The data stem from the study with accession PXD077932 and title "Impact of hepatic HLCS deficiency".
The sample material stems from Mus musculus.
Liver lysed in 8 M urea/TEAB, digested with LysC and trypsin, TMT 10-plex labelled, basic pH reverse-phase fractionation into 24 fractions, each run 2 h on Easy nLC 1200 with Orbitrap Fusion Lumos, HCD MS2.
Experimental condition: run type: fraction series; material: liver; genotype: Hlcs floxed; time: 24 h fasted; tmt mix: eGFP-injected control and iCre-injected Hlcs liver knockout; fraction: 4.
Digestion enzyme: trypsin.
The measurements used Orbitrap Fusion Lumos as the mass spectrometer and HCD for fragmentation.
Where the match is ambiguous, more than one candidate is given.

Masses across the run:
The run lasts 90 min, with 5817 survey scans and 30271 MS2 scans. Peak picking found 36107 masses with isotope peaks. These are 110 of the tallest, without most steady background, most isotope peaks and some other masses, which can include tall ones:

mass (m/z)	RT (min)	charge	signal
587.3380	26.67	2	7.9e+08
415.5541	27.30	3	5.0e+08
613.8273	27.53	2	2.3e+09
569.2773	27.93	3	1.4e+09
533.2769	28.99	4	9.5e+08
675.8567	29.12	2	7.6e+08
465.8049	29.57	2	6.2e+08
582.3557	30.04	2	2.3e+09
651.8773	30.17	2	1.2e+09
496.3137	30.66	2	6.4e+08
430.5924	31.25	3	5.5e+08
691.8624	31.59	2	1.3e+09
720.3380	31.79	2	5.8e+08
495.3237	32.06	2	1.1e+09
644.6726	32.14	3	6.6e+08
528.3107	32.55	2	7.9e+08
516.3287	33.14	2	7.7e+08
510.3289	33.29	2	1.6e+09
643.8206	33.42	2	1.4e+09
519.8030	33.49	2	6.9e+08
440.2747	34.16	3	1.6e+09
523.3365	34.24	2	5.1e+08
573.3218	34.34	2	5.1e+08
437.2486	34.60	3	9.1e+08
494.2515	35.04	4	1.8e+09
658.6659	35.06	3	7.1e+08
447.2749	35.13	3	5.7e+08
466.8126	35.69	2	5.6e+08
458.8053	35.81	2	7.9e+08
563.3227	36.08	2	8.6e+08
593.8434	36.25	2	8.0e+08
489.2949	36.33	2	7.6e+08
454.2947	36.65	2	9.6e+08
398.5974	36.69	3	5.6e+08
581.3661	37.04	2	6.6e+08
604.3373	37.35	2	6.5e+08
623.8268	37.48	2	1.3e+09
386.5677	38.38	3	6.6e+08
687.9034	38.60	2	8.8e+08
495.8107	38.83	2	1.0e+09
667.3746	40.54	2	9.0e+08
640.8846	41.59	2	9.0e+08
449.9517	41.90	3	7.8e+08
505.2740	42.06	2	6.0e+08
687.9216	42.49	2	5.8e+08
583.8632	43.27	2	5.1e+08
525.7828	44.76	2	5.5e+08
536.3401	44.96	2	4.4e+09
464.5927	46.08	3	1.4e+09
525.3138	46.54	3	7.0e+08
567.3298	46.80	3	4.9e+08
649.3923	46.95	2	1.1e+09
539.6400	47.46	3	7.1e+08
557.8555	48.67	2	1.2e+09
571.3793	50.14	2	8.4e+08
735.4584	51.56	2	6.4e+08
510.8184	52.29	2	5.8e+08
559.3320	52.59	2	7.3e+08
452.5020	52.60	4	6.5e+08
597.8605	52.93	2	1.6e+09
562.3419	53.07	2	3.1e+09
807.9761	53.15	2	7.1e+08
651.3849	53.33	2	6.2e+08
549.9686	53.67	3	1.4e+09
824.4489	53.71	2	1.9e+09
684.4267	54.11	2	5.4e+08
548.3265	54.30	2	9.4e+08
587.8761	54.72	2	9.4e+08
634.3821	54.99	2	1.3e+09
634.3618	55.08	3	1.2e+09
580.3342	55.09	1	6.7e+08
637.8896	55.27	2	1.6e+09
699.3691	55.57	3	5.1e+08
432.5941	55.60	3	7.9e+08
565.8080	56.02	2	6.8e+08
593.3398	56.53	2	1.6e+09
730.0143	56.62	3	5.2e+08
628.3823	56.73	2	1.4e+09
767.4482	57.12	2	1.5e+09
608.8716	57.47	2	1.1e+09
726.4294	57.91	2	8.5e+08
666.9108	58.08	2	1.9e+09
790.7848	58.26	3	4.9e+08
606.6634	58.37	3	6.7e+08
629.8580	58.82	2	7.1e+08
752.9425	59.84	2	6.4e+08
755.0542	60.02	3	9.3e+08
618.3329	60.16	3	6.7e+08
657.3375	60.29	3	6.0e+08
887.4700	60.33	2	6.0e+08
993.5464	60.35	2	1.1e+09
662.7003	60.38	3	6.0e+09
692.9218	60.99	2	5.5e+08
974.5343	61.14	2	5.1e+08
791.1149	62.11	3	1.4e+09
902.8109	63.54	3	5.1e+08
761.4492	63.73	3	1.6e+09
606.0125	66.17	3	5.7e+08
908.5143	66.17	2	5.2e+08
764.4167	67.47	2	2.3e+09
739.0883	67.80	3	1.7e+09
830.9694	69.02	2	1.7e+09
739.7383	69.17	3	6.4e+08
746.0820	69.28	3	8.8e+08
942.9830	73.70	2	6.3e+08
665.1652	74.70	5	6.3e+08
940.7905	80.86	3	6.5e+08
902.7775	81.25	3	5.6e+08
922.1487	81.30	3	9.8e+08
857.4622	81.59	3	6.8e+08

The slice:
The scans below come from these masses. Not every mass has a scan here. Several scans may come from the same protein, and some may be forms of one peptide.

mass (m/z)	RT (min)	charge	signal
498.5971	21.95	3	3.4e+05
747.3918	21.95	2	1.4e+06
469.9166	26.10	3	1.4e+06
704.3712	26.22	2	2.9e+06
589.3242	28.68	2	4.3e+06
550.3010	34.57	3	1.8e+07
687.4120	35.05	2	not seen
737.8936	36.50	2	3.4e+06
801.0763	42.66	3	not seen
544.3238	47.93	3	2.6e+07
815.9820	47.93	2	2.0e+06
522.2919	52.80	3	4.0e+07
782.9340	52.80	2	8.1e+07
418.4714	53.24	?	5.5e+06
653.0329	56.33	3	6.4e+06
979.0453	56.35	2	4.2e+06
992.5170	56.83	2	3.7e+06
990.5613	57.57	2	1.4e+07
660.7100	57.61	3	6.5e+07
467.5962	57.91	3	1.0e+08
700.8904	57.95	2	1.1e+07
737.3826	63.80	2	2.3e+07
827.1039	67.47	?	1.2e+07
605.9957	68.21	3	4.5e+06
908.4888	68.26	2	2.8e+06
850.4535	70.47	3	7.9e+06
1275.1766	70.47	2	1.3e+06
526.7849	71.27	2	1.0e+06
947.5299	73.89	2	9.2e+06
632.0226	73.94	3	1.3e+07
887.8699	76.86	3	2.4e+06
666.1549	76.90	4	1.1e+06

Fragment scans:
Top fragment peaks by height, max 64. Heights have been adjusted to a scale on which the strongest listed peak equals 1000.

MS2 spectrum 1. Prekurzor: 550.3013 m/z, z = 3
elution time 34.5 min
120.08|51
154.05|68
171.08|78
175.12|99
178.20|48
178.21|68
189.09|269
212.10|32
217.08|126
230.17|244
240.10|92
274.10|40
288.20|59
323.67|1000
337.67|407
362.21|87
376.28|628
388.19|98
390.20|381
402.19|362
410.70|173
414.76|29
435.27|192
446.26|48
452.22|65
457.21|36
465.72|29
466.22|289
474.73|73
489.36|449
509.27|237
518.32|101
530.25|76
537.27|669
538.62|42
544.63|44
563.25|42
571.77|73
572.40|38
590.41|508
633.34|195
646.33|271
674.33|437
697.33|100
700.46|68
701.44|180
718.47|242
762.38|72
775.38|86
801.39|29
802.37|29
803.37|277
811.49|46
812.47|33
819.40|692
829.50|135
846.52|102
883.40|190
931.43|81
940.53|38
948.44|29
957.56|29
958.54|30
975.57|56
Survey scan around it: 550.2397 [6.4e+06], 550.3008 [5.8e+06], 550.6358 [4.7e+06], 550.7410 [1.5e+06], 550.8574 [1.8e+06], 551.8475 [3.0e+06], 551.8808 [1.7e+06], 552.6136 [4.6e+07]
Annotation: 376.28 y1; 489.36 y2; 590.41 y3; 718.47 y4; 846.52 y5; 975.57 y6; 390.20 b1; 537.27 b2; 674.33 b3; 337.67 b3(2+); 803.37 b4; 402.19 b4(2+); 931.43 b5; 466.22 b5(2+); 530.25 b6(2+); 572.40 y3-H2O; 700.46 y4-H2O; 701.44 y4-NH3; 829.50 y5-NH3; 414.76 y5-H2O(2+); 957.56 y6-H2O; 958.54 y6-NH3; 457.21 b5-H2O(2+); 571.77 b7-H2O(2+); 362.21 a1; 509.27 a2; 646.33 a3; 775.38 a4; 544.63 p-NH3(3+); 120.08 imm(F); 230.17 whole tag
Best candidate: [TMT6plex]-C[Carbamidomethyl]FHEQQTLK[TMT6plex]
Match confidence: almost certain

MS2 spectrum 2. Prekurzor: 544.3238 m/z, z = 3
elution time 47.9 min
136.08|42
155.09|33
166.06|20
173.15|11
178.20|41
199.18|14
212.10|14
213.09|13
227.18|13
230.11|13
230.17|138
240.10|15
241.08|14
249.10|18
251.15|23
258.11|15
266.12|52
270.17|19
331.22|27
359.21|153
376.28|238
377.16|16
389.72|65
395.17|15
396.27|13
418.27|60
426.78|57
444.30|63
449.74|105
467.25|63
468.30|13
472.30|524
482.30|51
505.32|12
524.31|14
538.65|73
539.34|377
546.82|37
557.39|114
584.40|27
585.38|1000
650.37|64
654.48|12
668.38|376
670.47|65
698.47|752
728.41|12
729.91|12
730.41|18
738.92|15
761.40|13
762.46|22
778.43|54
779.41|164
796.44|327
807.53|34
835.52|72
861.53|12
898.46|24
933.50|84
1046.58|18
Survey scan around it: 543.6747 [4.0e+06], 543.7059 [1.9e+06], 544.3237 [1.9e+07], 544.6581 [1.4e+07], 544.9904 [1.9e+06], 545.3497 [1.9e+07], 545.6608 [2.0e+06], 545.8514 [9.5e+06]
Annotation: 376.28 y1; 539.34 y2; 270.17 y2(2+); 668.38 y3; 796.44 y4; 933.50 y5; 467.25 y5(2+); 1046.58 y6; 359.21 b1; 472.30 b2; 585.38 b3; 698.47 b4; 835.52 b5; 418.27 b5(2+); 482.30 b6(2+); 546.82 b7(2+); 650.37 y3-H2O; 778.43 y4-H2O; 779.41 y4-NH3; 389.72 y4-H2O(2+); 331.22 a1; 444.30 a2; 557.39 a3; 670.47 a4; 807.53 a5; 538.65 p-NH3(3+); 199.18 int LI-CO; 227.18 int LI; 230.11 int QE-CO; 240.10 int QE-H2O; 251.15 int IH; 258.11 int QE; 266.12 int HQ; 377.16 int HQE-H2O; 395.17 int HQE; 136.08 imm(Y); 230.17 whole tag
Best candidate: [TMT6plex]-ELIIHQEYK[TMT6plex]
Match confidence: almost certain

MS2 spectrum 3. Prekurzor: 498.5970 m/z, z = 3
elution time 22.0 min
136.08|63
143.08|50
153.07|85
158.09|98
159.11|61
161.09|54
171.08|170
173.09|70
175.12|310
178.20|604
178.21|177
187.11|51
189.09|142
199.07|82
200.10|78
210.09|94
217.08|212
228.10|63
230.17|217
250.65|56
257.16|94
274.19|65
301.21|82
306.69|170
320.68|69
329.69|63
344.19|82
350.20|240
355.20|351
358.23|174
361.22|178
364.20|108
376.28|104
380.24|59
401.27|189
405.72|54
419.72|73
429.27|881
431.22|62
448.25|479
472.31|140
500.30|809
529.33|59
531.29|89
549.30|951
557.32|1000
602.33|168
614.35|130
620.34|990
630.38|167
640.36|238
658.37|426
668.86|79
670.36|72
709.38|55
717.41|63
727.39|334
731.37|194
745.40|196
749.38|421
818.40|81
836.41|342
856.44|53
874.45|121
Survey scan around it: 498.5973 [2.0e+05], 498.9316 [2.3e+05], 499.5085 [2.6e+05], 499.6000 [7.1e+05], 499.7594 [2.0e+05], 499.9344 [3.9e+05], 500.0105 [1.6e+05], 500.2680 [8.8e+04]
Annotation: 175.12 y1; 274.19 y2; 361.22 y3; 448.25 y4; 549.30 y5; 620.34 y6; 749.38 y7; 836.41 y8; 301.21 b1; 358.23 b2; 429.27 b3; 500.30 b4; 557.32 b5; 658.37 b6; 745.40 b7; 874.45 b8; 158.09 y1-NH3; 257.16 y2-NH3; 344.19 y3-NH3; 431.22 y4-NH3; 531.29 y5-H2O; 602.33 y6-H2O; 731.37 y7-H2O; 818.40 y8-H2O; 640.36 b6-H2O; 727.39 b7-H2O; 856.44 b8-H2O; 401.27 a3; 472.31 a4; 529.33 a5; 630.38 a6; 717.41 a7; 143.08 int AA; 159.11 int SV-CO; 161.09 int TS-CO; 171.08 int TS-H2O; 173.09 int AT; 187.11 int SV; 189.09 int TS; 199.07 int SE-H2O; 200.10 int GAA; 217.08 int SE; 230.17 whole tag
Best candidate: [TMT6plex]-AGAAGTSEATSSVR
Match confidence: almost certain

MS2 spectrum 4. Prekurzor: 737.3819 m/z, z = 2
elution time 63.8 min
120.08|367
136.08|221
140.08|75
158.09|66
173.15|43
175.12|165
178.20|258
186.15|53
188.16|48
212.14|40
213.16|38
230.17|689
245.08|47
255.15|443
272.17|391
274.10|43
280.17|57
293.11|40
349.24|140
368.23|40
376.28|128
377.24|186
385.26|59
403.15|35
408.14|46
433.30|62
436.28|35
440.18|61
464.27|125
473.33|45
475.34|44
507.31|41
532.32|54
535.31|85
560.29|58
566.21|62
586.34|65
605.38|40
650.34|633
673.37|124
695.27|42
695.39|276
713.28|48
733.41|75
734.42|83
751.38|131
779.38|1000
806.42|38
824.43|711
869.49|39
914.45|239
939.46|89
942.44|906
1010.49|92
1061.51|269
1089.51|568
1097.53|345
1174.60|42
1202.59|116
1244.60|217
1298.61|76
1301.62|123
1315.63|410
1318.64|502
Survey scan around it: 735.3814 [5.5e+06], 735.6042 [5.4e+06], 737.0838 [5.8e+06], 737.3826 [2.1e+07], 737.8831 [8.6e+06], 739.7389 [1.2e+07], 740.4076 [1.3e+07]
Annotation: 175.12 y1; 272.17 y2; 385.26 y3; 532.32 y4; 695.39 y5; 824.43 y6; 939.46 y7; 1010.49 y8; 1097.53 y9; 377.24 b1; 464.27 b2; 535.31 b3; 650.34 b4; 779.38 b5; 942.44 b6; 1089.51 b7; 1202.59 b8; 158.09 y1-NH3; 255.15 y2-NH3; 368.23 y3-NH3; 806.42 y6-H2O; 349.24 a1; 436.28 a2; 507.31 a3; 751.38 a5; 914.45 a6; 1061.51 a7; 1174.60 a8; 245.08 int DE; 274.10 int SAD; 293.11 int EY; 403.15 int SADE; 408.14 int DEY; 440.18 int EYF; 120.08 imm(F); 136.08 imm(Y); 230.17 whole tag
Best candidate: [TMT6plex]-FSADEYFIPR
Match confidence: almost certain

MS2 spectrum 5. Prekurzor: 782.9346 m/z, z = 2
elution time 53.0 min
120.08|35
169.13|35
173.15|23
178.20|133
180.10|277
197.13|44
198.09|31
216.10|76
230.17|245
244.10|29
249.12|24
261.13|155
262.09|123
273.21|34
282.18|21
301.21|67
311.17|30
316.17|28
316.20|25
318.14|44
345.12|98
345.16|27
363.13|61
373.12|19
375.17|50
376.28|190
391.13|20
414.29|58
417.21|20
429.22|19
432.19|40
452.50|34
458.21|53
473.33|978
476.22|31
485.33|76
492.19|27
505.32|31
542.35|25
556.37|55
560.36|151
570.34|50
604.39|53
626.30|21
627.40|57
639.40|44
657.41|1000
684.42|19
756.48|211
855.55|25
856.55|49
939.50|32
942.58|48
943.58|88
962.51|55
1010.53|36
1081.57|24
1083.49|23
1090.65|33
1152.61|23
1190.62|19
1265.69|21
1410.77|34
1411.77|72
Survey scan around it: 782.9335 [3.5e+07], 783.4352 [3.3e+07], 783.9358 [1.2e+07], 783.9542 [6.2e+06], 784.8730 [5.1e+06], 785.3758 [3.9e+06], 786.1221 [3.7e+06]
Annotation: 376.28 y1; 473.33 y2; 560.36 y3; 657.41 y4; 756.48 y5; 855.55 y6; 942.58 y7; 261.13 b2; 375.17 b3; 476.22 b4; 542.35 y3-H2O; 639.40 y4-H2O; 197.13 b2-CH4SO; 311.17 b3-CH4SO; 458.21 b4-H2O; 198.09 int NT-H2O; 216.10 int NT; 249.12 int TF; 262.09 int M[Oxidation]N; 345.12 int M[Oxidation]NT-H2O; 363.13 int M[Oxidation]NT; 120.08 imm(F); 230.17 whole tag
Best candidate: IM[Oxidation]NTFSVVPSPK[TMT6plex]
Match confidence: almost certain

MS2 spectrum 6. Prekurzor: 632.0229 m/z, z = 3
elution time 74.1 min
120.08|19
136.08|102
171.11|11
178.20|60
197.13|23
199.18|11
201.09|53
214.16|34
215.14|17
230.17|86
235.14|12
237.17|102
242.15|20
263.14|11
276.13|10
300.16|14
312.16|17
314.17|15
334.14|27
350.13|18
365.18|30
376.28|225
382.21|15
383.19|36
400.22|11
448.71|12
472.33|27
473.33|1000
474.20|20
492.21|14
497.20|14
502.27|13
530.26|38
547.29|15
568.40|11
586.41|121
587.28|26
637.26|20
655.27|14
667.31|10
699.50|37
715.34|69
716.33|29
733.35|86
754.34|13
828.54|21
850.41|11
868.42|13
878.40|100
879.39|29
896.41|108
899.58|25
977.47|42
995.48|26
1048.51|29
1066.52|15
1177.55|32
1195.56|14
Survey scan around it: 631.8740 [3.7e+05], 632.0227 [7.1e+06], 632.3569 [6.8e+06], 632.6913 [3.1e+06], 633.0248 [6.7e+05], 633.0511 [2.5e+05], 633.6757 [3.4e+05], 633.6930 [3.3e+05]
Annotation: 376.28 y1; 473.33 y2; 237.17 y2(2+); 586.41 y3; 699.50 y4; 828.54 y5; 899.58 y6; 242.15 b2; 400.22 b4; 547.29 b5; 733.35 b7; 896.41 b8; 995.48 b9; 1066.52 b10; 1195.56 b11; 568.40 y3-H2O; 312.16 b3-NH3; 382.21 b4-H2O; 383.19 b4-NH3; 530.26 b5-NH3; 587.28 b6-NH3; 715.34 b7-H2O; 716.33 b7-NH3; 878.40 b8-H2O; 879.39 b8-NH3; 977.47 b9-H2O; 1048.51 b10-H2O; 1177.55 b11-H2O; 214.16 a2; 868.42 a8; 171.11 int VA; 201.09 int AE; 235.14 int YV-CO; 263.14 int YV; 276.13 int AFG; 300.16 int VAE; 314.17 int AEI; 334.14 int FGE; 350.13 int GEY; 497.20 int FGEY; 120.08 imm(F); 136.08 imm(Y); 230.17 whole tag
Best candidate: QLSAFGEYVAEILPK[TMT6plex]
Match confidence: almost certain

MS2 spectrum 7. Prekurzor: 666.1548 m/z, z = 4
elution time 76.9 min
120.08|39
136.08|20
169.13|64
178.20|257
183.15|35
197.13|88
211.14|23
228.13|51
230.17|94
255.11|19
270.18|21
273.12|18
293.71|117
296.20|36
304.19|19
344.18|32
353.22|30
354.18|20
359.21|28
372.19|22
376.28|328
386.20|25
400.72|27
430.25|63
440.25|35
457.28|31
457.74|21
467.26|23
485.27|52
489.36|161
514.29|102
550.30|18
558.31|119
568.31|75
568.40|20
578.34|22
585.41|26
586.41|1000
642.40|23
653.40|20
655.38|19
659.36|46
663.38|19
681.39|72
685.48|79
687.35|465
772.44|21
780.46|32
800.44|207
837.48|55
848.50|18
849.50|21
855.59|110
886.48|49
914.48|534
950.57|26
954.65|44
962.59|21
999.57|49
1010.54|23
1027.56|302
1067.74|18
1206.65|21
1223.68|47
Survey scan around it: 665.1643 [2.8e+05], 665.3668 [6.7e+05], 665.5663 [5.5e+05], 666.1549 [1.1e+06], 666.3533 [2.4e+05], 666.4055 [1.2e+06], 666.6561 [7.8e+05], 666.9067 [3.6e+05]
Annotation: 376.28 y1; 489.36 y2; 586.41 y3; 293.71 y3(2+); 685.48 y4; 855.59 y6; 954.65 y7; 1067.74 y8; 359.21 b1; 430.25 b2; 558.31 b3; 687.35 b4; 800.44 b5; 914.48 b6; 1027.56 b7; 1223.68 b9; 568.40 y3-H2O; 1010.54 b7-NH3; 1206.65 b9-NH3; 659.36 a4; 772.44 a5; 886.48 a6; 999.57 a7; 169.13 int PV-CO; 183.15 int LP-CO; 197.13 int PV; 211.14 int LP; 228.13 int LN; 255.11 int GSQ-H2O; 270.18 int LVG; 273.12 int GSQ; 296.20 int PVV; 353.22 int PVVG; 372.19 int VGSQ; 386.20 int GSQL; 440.25 int PVVGS; 568.31 int PVVGSQ; 230.17 whole tag
Best candidate: [TMT6plex]-EAQELNLPVVGSQLVGLVPLK[TMT6plex]
Match confidence: almost certain

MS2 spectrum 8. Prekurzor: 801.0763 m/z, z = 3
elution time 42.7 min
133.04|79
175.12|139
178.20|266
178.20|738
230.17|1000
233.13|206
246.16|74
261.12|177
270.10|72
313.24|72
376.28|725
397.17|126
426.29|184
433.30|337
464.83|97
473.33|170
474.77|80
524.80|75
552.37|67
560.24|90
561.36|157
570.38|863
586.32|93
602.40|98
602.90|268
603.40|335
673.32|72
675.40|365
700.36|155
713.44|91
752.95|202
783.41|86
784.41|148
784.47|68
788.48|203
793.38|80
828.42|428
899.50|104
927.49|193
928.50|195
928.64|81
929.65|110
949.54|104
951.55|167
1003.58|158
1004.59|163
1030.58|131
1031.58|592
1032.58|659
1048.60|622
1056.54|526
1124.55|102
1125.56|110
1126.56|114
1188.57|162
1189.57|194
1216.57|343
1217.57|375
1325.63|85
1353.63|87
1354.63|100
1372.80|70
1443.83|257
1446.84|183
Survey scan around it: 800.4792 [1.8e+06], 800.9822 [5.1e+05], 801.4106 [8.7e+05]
Annotation: -
Best candidate: unknown

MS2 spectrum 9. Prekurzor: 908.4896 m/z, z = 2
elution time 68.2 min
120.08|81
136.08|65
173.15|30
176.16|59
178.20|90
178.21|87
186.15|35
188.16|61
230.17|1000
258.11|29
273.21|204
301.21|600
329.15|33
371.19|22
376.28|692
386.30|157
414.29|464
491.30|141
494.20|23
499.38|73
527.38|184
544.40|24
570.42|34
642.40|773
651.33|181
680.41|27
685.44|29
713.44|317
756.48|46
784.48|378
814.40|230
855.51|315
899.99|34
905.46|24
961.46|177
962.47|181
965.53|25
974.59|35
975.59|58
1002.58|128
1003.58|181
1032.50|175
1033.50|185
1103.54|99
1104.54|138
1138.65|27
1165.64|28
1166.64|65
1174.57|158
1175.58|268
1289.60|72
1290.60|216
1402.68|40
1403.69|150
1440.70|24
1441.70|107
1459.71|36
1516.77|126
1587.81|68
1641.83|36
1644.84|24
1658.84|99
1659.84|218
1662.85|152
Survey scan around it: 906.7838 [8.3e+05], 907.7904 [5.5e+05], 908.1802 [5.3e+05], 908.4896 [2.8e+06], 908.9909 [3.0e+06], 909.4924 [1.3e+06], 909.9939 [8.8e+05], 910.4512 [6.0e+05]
Annotation: 376.28 y1; 491.30 y2; 651.33 y3; 814.40 y4; 961.46 y5; 1032.50 y6; 1103.54 y7; 1174.57 y8; 1289.60 y9; 1402.68 y10; 301.21 b1; 414.29 b2; 527.38 b3; 642.40 b4; 713.44 b5; 784.48 b6; 855.51 b7; 1002.58 b8; 1165.64 b9; 1440.70 b11; 273.21 a1; 386.30 a2; 499.38 a3; 685.44 a5; 756.48 a6; 974.59 a8; 258.11 int DAA; 329.15 int DAAA; 371.19 int LDAA; 120.08 imm(F); 136.08 imm(Y); 230.17 whole tag; 962.47 y5+i; 1033.50 y6+i
Best candidate: [TMT6plex]-ALLDAAAFYC[Carbamidomethyl]DK[TMT6plex]
Match confidence: almost certain

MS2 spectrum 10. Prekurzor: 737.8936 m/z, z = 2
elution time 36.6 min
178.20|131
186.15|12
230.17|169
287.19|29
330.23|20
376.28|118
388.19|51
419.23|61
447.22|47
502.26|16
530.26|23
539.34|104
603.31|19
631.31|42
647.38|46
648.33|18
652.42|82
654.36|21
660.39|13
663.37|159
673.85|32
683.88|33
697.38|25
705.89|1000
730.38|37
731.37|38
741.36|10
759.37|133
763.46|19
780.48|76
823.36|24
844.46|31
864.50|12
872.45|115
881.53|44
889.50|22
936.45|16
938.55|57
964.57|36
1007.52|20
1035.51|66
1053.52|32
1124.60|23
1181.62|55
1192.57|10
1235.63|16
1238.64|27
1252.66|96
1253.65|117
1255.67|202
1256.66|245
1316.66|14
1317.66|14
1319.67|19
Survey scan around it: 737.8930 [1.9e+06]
Annotation: 376.28 y1; 539.34 y2; 652.42 y3; 780.48 y4; 881.53 y5; 287.19 b1; 447.22 b2; 823.36 b5; 936.45 b6; 763.46 y4-NH3; 864.50 y5-NH3; 964.57 y6-CH4SO; 1124.60 y7-CH4SO; 530.26 b3-CH4SO; 631.31 b4-CH4SO; 759.37 b5-CH4SO; 872.45 b6-CH4SO; 1035.51 b7-CH4SO; 419.23 a2; 705.89 p-CH4SO(2+); 230.17 whole tag
Best candidate: [TMT6plex]-GC[Carbamidomethyl]M[Oxidation]TQLYK[TMT6plex]
Match confidence: almost certain

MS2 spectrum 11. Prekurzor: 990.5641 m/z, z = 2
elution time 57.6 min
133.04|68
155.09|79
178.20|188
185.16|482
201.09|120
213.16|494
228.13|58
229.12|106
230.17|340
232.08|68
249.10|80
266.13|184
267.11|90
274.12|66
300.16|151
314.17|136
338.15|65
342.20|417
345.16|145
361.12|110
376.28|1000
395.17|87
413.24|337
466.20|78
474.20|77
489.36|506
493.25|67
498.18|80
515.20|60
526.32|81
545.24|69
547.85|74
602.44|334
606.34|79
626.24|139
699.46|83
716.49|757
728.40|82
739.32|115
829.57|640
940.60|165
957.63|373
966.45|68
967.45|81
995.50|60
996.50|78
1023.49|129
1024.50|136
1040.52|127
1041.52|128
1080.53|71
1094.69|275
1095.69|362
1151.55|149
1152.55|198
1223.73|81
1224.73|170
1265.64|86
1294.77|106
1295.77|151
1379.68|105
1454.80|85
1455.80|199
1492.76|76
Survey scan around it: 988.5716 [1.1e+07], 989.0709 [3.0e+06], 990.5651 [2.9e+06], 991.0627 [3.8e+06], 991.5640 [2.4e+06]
Annotation: 376.28 y1; 489.36 y2; 602.44 y3; 716.49 y4; 829.57 y5; 957.63 y6; 1094.69 y7; 547.85 y7(2+); 1223.73 y8; 1294.77 y9; 1454.80 y10; 213.16 b2; 342.20 b3; 413.24 b4; 526.32 b5; 1023.49 b9; 1151.55 b10; 699.46 y4-NH3; 940.60 y6-NH3; 185.16 a2; 995.50 a9; 201.09 int EA; 228.13 int IN; 229.12 int VE; 232.08 int C[Carbamidomethyl]A; 249.10 int EH-H2O; 266.13 int HQ; 267.11 int EH; 274.12 int LC[Carbamidomethyl]; 300.16 int VEA; 314.17 int EAL; 338.15 int AEH; 345.16 int ALC[Carbamidomethyl]; 361.12 int C[Carbamidomethyl]AE; 395.17 int EHQ; 466.20 int AEHQ; 474.20 int EALC[Carbamidomethyl]; 493.25 int HQIN; 498.18 int C[Carbamidomethyl]AEH; 133.04 imm(C(cam)); 230.17 whole tag; 1024.50 b9+i; 1095.69 y7+i; 1152.55 b10+i; 1295.77 y9+i
Best candidate: LVEALC[Carbamidomethyl]AEHQINLIK[TMT6plex]
Match confidence: almost certain

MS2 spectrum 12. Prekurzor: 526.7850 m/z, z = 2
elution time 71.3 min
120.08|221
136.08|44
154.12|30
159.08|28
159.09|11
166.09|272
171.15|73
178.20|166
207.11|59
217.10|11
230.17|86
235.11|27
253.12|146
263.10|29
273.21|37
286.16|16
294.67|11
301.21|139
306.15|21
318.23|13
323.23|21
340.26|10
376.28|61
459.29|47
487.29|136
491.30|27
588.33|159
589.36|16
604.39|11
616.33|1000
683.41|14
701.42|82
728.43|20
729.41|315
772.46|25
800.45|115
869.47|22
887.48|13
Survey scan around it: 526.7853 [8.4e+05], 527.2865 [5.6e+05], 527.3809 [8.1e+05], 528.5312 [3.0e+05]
Annotation: 166.09 y1; 253.12 y2; 301.21 b1; 487.29 b2; 616.33 b3; 729.41 b4; 800.45 b5; 887.48 b6; 235.11 y2-H2O; 306.15 y3-H2O; 869.47 b6-H2O; 273.21 a1; 459.29 a2; 588.33 a3; 701.42 a4; 772.46 a5; 159.08 int AS; 120.08 imm(F); 159.09 imm(W); 230.17 whole tag
Best candidate: [TMT6plex]-AWEIASF
Match confidence: almost certain

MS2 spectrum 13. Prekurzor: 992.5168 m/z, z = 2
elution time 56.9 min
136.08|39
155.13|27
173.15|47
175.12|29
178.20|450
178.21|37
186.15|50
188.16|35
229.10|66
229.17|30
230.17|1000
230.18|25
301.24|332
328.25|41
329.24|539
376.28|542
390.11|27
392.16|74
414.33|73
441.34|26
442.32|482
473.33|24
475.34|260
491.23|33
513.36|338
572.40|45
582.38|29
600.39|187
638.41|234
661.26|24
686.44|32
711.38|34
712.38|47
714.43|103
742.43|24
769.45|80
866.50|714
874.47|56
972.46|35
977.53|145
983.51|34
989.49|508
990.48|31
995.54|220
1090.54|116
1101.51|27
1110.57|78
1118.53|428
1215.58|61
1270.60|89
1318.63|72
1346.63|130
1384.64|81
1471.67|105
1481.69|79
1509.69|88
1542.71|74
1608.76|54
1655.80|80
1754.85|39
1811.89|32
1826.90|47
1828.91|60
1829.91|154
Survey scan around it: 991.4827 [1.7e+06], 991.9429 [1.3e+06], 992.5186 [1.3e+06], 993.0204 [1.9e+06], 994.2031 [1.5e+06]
Annotation: 376.28 y1; 475.34 y2; 638.41 y3; 769.45 y4; 866.50 y5; 995.54 y6; 1110.57 y7; 1270.60 y8; 1384.64 y9; 1471.67 y10; 1542.71 y11; 1655.80 y12; 329.24 b1; 442.32 b2; 513.36 b3; 600.39 b4; 714.43 b5; 874.47 b6; 989.49 b7; 1118.53 b8; 1215.58 b9; 1346.63 b10; 1509.69 b11; 1608.76 b12; 977.53 y6-H2O; 582.38 b4-H2O; 972.46 b7-NH3; 1101.51 b8-NH3; 301.24 a1; 414.33 a2; 572.40 a4; 686.44 a5; 1090.54 a8; 1318.63 a10; 1481.69 a11; 983.51 p-H2O(2+); 229.10 int PM; 390.11 int NC[Carbamidomethyl]D; 392.16 int PMY; 491.23 int PMYV; 136.08 imm(Y); 230.17 whole tag
Best candidate: [TMT6plex]-VLASNC[Carbamidomethyl]DEPMYVK[TMT6plex]
Match confidence: almost certain

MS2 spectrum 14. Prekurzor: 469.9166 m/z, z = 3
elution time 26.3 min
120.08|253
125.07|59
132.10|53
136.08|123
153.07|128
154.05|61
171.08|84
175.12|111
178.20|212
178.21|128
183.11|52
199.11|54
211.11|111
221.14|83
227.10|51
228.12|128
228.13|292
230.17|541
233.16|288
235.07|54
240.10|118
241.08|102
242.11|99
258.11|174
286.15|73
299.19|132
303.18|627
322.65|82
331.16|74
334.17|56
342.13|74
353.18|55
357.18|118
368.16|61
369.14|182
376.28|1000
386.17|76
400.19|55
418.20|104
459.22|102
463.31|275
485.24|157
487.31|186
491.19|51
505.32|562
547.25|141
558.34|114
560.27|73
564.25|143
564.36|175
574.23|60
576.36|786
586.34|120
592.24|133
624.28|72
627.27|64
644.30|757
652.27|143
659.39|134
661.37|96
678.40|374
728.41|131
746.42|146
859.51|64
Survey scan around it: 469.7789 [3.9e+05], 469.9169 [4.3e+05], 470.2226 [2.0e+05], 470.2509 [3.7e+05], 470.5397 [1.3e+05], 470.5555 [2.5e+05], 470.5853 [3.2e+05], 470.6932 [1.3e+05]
Annotation: 376.28 y1; 505.32 y2; 576.36 y3; 228.13 b2; 357.18 b3; 485.24 b4; 487.31 y2-H2O; 558.34 y3-H2O; 659.39 y4-CH4SO; 746.42 y5-CH4SO; 859.51 y6-CH4SO; 211.11 b2-NH3; 368.16 int QEQ-H2O; 386.17 int QEQ; 230.17 whole tag
Best candidate: VQEQLSM[Oxidation]AEK[TMT6plex]
Match confidence: almost certain

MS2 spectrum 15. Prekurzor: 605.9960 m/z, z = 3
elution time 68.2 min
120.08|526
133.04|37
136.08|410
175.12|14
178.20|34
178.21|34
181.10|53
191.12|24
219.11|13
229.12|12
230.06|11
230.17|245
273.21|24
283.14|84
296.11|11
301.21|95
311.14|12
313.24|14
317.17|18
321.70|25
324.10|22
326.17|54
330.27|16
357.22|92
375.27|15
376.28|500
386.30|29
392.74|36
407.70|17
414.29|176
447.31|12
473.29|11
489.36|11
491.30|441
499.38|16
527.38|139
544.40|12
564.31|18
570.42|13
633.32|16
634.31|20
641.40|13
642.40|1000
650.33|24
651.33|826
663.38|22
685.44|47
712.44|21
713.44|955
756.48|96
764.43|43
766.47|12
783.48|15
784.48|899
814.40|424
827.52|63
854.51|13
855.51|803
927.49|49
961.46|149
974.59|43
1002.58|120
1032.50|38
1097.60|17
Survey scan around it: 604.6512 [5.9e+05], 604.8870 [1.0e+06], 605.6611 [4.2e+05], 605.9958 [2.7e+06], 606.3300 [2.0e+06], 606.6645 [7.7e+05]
Same neutral mass as scan 9, at another charge and at about the same time. Shared peaks include scan 9's b7, b8, y1, y2, y3, y4, y5 and y6.
Annotation: 376.28 y1; 491.30 y2; 651.33 y3; 326.17 y3(2+); 814.40 y4; 407.70 y4(2+); 961.46 y5; 1032.50 y6; 301.21 b1; 414.29 b2; 527.38 b3; 642.40 b4; 713.44 b5; 784.48 b6; 855.51 b7; 1002.58 b8; 473.29 y2-H2O; 633.32 y3-H2O; 634.31 y3-NH3; 317.17 y3-H2O(2+); 766.47 b6-H2O; 273.21 a1; 386.30 a2; 499.38 a3; 685.44 a5; 756.48 a6; 827.52 a7; 974.59 a8; 191.12 int AF-CO; 219.11 int AF; 229.12 int LD; 283.14 int FY-CO; 296.11 int YC[Carbamidomethyl]-CO; 311.14 int FY; 324.10 int YC[Carbamidomethyl]; 120.08 imm(F); 133.04 imm(C(cam)); 136.08 imm(Y); 230.17 whole tag
Best candidate: [TMT6plex]-ALLDAAAFYC[Carbamidomethyl]DK[TMT6plex]
Match confidence: almost certain

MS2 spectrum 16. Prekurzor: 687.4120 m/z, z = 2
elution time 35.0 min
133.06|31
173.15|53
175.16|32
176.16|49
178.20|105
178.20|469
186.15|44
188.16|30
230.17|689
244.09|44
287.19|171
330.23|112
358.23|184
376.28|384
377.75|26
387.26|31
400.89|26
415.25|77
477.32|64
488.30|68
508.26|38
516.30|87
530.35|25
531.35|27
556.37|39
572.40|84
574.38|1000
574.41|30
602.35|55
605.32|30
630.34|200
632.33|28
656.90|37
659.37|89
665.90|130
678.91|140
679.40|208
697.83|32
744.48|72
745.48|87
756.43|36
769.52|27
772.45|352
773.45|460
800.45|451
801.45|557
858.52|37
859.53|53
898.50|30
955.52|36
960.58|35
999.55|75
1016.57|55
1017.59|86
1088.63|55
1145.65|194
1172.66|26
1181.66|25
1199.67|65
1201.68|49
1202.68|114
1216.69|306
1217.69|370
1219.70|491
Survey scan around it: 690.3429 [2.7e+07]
Annotation: 376.28 y1; 477.32 y2; 574.38 y3; 744.48 y5; 858.52 y6; 287.19 b1; 358.23 b2; 415.25 b3; 516.30 b4; 630.34 b5; 800.45 b7; 556.37 y3-H2O; 330.23 a2; 387.26 a3; 488.30 a4; 602.35 a5; 772.45 a7; 230.17 whole tag
Best candidate: [TMT6plex]-GAGTNGLPTK[TMT6plex]
Match confidence: almost certain

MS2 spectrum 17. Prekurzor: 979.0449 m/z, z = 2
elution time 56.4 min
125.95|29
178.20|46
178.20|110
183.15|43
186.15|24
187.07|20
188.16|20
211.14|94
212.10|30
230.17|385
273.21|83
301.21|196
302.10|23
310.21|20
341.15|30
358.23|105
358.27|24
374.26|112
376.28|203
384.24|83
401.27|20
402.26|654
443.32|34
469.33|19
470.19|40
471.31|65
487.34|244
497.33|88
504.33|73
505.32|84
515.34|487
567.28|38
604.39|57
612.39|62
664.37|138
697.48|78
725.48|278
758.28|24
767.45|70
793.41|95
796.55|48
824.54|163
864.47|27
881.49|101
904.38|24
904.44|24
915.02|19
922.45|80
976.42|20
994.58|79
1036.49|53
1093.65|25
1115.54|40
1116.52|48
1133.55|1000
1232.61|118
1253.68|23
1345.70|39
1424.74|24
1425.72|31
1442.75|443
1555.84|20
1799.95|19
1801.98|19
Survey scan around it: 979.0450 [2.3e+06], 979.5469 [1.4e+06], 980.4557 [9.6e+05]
Annotation: 376.28 y1; 504.33 y2; 664.37 y3; 793.41 y4; 922.45 y5; 1036.49 y6; 1133.55 y7; 567.28 y7(2+); 1232.61 y8; 1345.70 y9; 1442.75 y10; 1555.84 y11; 301.21 b1; 402.26 b2; 515.34 b3; 612.39 b4; 725.48 b5; 824.54 b6; 358.27 y1-H2O; 904.44 y5-H2O; 1115.54 y7-H2O; 1116.52 y7-NH3; 1424.74 y10-H2O; 1425.72 y10-NH3; 384.24 b2-H2O; 497.33 b3-H2O; 273.21 a1; 374.26 a2; 487.34 a3; 697.48 a5; 796.55 a6; 183.15 int IP-CO; 211.14 int IP; 212.10 int PN; 310.21 int PLV; 341.15 int PNE; 470.19 int PNEE; 758.28 int PNEEC[Carbamidomethyl]Q; 230.17 whole tag
Best candidate: [TMT6plex]-ATIPLVPNEEC[Carbamidomethyl]QK[TMT6plex]
Match confidence: almost certain

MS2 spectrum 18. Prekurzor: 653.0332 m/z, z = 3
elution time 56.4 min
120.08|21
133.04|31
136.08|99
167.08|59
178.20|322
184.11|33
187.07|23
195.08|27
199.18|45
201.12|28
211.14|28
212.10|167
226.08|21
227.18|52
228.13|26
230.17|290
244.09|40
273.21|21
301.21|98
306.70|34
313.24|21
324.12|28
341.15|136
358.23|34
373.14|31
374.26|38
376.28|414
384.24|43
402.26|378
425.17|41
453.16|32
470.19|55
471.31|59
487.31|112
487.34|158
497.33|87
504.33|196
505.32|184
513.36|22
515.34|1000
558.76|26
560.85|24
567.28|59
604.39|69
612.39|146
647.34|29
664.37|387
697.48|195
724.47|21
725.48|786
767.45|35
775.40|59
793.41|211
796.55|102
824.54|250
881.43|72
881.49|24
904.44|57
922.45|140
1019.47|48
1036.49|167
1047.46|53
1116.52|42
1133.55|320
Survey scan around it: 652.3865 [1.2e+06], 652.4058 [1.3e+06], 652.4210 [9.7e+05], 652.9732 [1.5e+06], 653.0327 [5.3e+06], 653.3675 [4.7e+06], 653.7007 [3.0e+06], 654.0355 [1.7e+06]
The same neutral mass as scan 17, at another charge and at about the same time. Recurring here: that scan's y1, y2, y3, y4, y5, y6, y7 and y7(2+).
Annotation: 376.28 y1; 504.33 y2; 664.37 y3; 793.41 y4; 922.45 y5; 1036.49 y6; 1133.55 y7; 567.28 y7(2+); 301.21 b1; 402.26 b2; 515.34 b3; 612.39 b4; 725.48 b5; 824.54 b6; 487.31 y2-NH3; 647.34 y3-NH3; 775.40 y4-H2O; 904.44 y5-H2O; 1019.47 y6-NH3; 1116.52 y7-NH3; 558.76 y7-NH3(2+); 384.24 b2-H2O; 497.33 b3-H2O; 273.21 a1; 374.26 a2; 487.34 a3; 697.48 a5; 796.55 a6; 184.11 int PN-CO; 211.14 int IP; 212.10 int PN; 226.08 int NE-H2O; 244.09 int NE; 341.15 int PNE; 373.14 int NEE; 470.19 int PNEE; 133.04 imm(C(cam)); 230.17 whole tag
Best candidate: [TMT6plex]-ATIPLVPNEEC[Carbamidomethyl]QK[TMT6plex]
Match confidence: almost certain

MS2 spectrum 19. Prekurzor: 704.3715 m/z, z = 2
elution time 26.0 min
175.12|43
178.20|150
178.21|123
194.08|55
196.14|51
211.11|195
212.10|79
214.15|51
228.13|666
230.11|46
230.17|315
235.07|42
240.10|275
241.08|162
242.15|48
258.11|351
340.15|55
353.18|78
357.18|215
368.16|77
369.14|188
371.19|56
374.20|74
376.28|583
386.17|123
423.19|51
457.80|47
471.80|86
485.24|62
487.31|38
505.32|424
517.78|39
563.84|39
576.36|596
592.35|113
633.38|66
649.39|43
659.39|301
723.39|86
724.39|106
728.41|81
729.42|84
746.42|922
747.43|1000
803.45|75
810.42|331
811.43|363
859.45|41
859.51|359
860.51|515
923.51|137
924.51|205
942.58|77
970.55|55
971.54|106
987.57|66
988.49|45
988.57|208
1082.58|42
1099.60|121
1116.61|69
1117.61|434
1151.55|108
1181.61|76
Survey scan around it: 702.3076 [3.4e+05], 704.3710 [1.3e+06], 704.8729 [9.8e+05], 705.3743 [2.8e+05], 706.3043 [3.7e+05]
The same neutral mass as scan 14, at another charge and at about the same time. Recurring here: that scan's b2, b3, b4, y1, y2 and y3.
Annotation: 376.28 y1; 505.32 y2; 576.36 y3; 723.39 y4; 810.42 y5; 923.51 y6; 228.13 b2; 357.18 b3; 485.24 b4; 487.31 y2-H2O; 659.39 y4-CH4SO; 746.42 y5-CH4SO; 859.51 y6-CH4SO; 987.57 y7-CH4SO; 1116.61 y8-CH4SO; 211.11 b2-NH3; 340.15 b3-NH3; 353.18 int EQL-H2O; 368.16 int QEQ-H2O; 371.19 int EQL; 386.17 int QEQ; 230.17 whole tag
Best candidate: VQEQLSM[Oxidation]AEK[TMT6plex]
Match confidence: almost certain

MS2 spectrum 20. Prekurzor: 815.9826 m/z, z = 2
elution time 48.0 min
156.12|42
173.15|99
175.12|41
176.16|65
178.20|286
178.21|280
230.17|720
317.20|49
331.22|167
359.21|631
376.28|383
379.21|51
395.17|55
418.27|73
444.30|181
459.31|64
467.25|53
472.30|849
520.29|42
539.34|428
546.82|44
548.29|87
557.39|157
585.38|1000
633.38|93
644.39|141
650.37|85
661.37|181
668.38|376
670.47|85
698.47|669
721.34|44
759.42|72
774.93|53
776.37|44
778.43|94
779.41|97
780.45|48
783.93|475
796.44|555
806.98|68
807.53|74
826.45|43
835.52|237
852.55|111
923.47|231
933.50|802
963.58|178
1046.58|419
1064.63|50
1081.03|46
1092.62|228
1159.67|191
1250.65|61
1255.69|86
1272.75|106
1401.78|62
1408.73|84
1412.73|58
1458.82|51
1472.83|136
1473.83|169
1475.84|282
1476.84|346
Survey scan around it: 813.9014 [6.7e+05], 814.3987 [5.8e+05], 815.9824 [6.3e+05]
The same neutral mass as scan 2, at another charge and at about the same time. Shared peaks include scan 2's b7(2+), y1, y2, y3, y4, y5, y5(2+) and y6.
Annotation: 376.28 y1; 539.34 y2; 668.38 y3; 796.44 y4; 933.50 y5; 467.25 y5(2+); 1046.58 y6; 1159.67 y7; 1272.75 y8; 359.21 b1; 472.30 b2; 585.38 b3; 698.47 b4; 835.52 b5; 418.27 b5(2+); 963.58 b6; 1092.62 b7; 546.82 b7(2+); 1255.69 b8; 650.37 y3-H2O; 778.43 y4-H2O; 779.41 y4-NH3; 331.22 a1; 444.30 a2; 557.39 a3; 670.47 a4; 807.53 a5; 1064.63 a7; 806.98 p-H2O(2+); 379.21 int IHQ; 395.17 int HQE; 230.17 whole tag
Best candidate: [TMT6plex]-ELIIHQEYK[TMT6plex]
Match confidence: almost certain

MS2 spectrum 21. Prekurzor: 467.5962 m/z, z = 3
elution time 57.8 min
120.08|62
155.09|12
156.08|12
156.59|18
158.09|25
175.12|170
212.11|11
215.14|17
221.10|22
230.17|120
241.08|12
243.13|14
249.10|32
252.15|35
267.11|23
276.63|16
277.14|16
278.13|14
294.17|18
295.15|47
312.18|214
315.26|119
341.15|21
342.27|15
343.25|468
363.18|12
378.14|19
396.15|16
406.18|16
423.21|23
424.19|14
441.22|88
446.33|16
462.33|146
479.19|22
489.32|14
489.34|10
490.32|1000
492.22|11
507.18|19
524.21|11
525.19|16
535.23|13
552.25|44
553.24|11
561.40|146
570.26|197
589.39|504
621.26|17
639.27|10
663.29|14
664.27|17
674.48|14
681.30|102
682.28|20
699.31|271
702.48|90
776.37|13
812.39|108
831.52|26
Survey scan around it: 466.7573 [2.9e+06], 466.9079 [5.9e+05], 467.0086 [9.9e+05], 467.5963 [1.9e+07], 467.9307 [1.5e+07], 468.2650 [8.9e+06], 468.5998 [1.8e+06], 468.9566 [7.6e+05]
Annotation: 175.12 y1; 312.18 y2; 156.59 y2(2+); 441.22 y3; 570.26 y4; 699.31 y5; 812.39 y6; 343.25 b1; 490.32 b2; 589.39 b3; 702.48 b4; 831.52 b5; 158.09 y1-NH3; 294.17 y2-H2O; 295.15 y2-NH3; 423.21 y3-H2O; 424.19 y3-NH3; 212.11 y3-H2O(2+); 552.25 y4-H2O; 553.24 y4-NH3; 276.63 y4-H2O(2+); 681.30 y5-H2O; 682.28 y5-NH3; 341.15 y5-H2O(2+); 315.26 a1; 462.33 a2; 561.40 a3; 674.48 a4; 215.14 int LE-CO; 243.13 int LE; 249.10 int EH-H2O; 267.11 int EH; 378.14 int EEH-H2O; 396.15 int EEH; 525.19 int EEEH; 120.08 imm(F); 230.17 whole tag
Best candidate: [TMT6plex]-LFVLEEEHR
Match confidence: almost certain

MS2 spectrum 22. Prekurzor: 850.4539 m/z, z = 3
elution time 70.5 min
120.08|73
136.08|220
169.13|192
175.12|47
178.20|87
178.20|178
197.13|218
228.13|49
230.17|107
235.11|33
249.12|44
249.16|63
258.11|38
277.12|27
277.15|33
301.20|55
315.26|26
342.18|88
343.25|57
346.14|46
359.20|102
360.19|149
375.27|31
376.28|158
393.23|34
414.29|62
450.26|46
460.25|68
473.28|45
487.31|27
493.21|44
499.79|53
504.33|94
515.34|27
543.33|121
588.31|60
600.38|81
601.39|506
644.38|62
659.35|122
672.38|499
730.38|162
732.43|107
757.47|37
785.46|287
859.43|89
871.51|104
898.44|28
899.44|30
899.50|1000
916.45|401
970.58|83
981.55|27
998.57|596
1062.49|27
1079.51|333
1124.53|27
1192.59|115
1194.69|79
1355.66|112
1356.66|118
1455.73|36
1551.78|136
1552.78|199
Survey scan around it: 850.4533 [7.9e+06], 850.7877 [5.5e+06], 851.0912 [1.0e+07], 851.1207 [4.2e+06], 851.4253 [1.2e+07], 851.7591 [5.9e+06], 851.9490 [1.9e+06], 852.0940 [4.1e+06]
Annotation: 175.12 y1; 359.20 y3; 460.25 y4; 588.31 y5; 659.35 y6; 730.38 y7; 859.43 y8; 916.45 y9; 1079.51 y10; 1192.59 y11; 1355.66 y12; 1551.78 y14; 343.25 b1; 414.29 b2; 543.33 b3; 672.38 b4; 785.46 b5; 899.50 b6; 998.57 b7; 1194.69 b9; 342.18 y3-NH3; 898.44 y9-H2O; 1062.49 y10-NH3; 981.55 b7-NH3; 315.26 a1; 515.34 a3; 644.38 a4; 757.47 a5; 871.51 a6; 970.58 a7; 169.13 int VP-CO; 197.13 int VP; 228.13 int LN; 249.16 int YL-CO; 258.11 int GEA; 277.15 int YL; 360.19 int PVY; 473.28 int PVYL; 136.08 imm(Y); 230.17 whole tag; 899.44 y9-H2O+i; 1356.66 y12+i; 1552.78 y14+i
Best candidate: [TMT6plex]-LAEELNVPVYLYGEAAQTPSR
Match confidence: almost certain

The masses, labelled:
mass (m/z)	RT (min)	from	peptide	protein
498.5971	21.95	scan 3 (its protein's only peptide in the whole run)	[TMT6plex]-AGAAGTSEATSSVR	Bcam (rests on one peptide)
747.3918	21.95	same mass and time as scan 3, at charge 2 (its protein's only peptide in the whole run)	[TMT6plex]-AGAAGTSEATSSVR	Bcam (rests on one peptide)
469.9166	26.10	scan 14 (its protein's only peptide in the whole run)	VQEQLSM[Oxidation]AEK[TMT6plex]	Lztfl1 (rests on one peptide)
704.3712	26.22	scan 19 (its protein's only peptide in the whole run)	VQEQLSM[Oxidation]AEK[TMT6plex]	Lztfl1 (rests on one peptide)
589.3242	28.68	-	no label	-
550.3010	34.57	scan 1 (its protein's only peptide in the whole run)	[TMT6plex]-C[Carbamidomethyl]FHEQQTLK[TMT6plex]	Scly (rests on one peptide)
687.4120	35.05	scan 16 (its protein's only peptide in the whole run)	[TMT6plex]-GAGTNGLPTK[TMT6plex]	UPF0729 protein C18orf32 homolog (Q91WE4) (rests on one peptide)
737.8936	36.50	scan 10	[TMT6plex]-GC[Carbamidomethyl]M[Oxidation]TQLYK[TMT6plex]	Klkb1
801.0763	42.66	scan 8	no label	-
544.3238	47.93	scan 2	[TMT6plex]-ELIIHQEYK[TMT6plex]	Klkb1
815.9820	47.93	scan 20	[TMT6plex]-ELIIHQEYK[TMT6plex]	Klkb1
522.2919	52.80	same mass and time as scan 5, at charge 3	IM[Oxidation]NTFSVVPSPK[TMT6plex]	Tubb4b (or a close relative)
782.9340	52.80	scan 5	IM[Oxidation]NTFSVVPSPK[TMT6plex]	Tubb4b (or a close relative)
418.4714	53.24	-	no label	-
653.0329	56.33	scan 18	[TMT6plex]-ATIPLVPNEEC[Carbamidomethyl]QK[TMT6plex]	Klkb1
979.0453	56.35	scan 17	[TMT6plex]-ATIPLVPNEEC[Carbamidomethyl]QK[TMT6plex]	Klkb1
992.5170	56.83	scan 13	[TMT6plex]-VLASNC[Carbamidomethyl]DEPMYVK[TMT6plex]	Rps12
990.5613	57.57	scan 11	LVEALC[Carbamidomethyl]AEHQINLIK[TMT6plex]	Rps12
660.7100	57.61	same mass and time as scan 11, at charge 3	LVEALC[Carbamidomethyl]AEHQINLIK[TMT6plex]	Rps12
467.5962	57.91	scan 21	[TMT6plex]-LFVLEEEHR	Ftcd
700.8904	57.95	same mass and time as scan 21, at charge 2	[TMT6plex]-LFVLEEEHR	Ftcd
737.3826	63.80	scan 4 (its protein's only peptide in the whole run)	[TMT6plex]-FSADEYFIPR	Zbtb8os (rests on one peptide)
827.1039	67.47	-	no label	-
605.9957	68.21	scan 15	[TMT6plex]-ALLDAAAFYC[Carbamidomethyl]DK[TMT6plex]	Ftcd
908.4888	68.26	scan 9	[TMT6plex]-ALLDAAAFYC[Carbamidomethyl]DK[TMT6plex]	Ftcd
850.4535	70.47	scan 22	[TMT6plex]-LAEELNVPVYLYGEAAQTPSR	Ftcd
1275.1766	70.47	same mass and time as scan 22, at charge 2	[TMT6plex]-LAEELNVPVYLYGEAAQTPSR	Ftcd
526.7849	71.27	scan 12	[TMT6plex]-AWEIASF	Gimap4
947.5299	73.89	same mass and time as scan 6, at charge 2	QLSAFGEYVAEILPK[TMT6plex]	Ndufs3
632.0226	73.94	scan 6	QLSAFGEYVAEILPK[TMT6plex]	Ndufs3
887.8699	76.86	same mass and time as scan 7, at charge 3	[TMT6plex]-EAQELNLPVVGSQLVGLVPLK[TMT6plex]	Ftcd
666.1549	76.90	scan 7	[TMT6plex]-EAQELNLPVVGSQLVGLVPLK[TMT6plex]	Ftcd

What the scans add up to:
- Scans 2, 10, 17, 18 and 20: 3 peptides of Plasma kallikrein (Klkb1, P26262). These scans cover residues 20-27, 468-476 and 538-550 of its 638 residues.
- Scans 7, 9, 15, 21 and 22: 4 peptides of Formimidoyltransferase-cyclodeaminase (Ftcd, Q91XD4). These scans cover residues 115-135, 256-288 and 291-299 of its 541 residues.
- Scans 11 and 13: 2 peptides of Small ribosomal subunit protein eS12 (Rps12, P63323). These scans cover residues 51-78 of its 132 residues.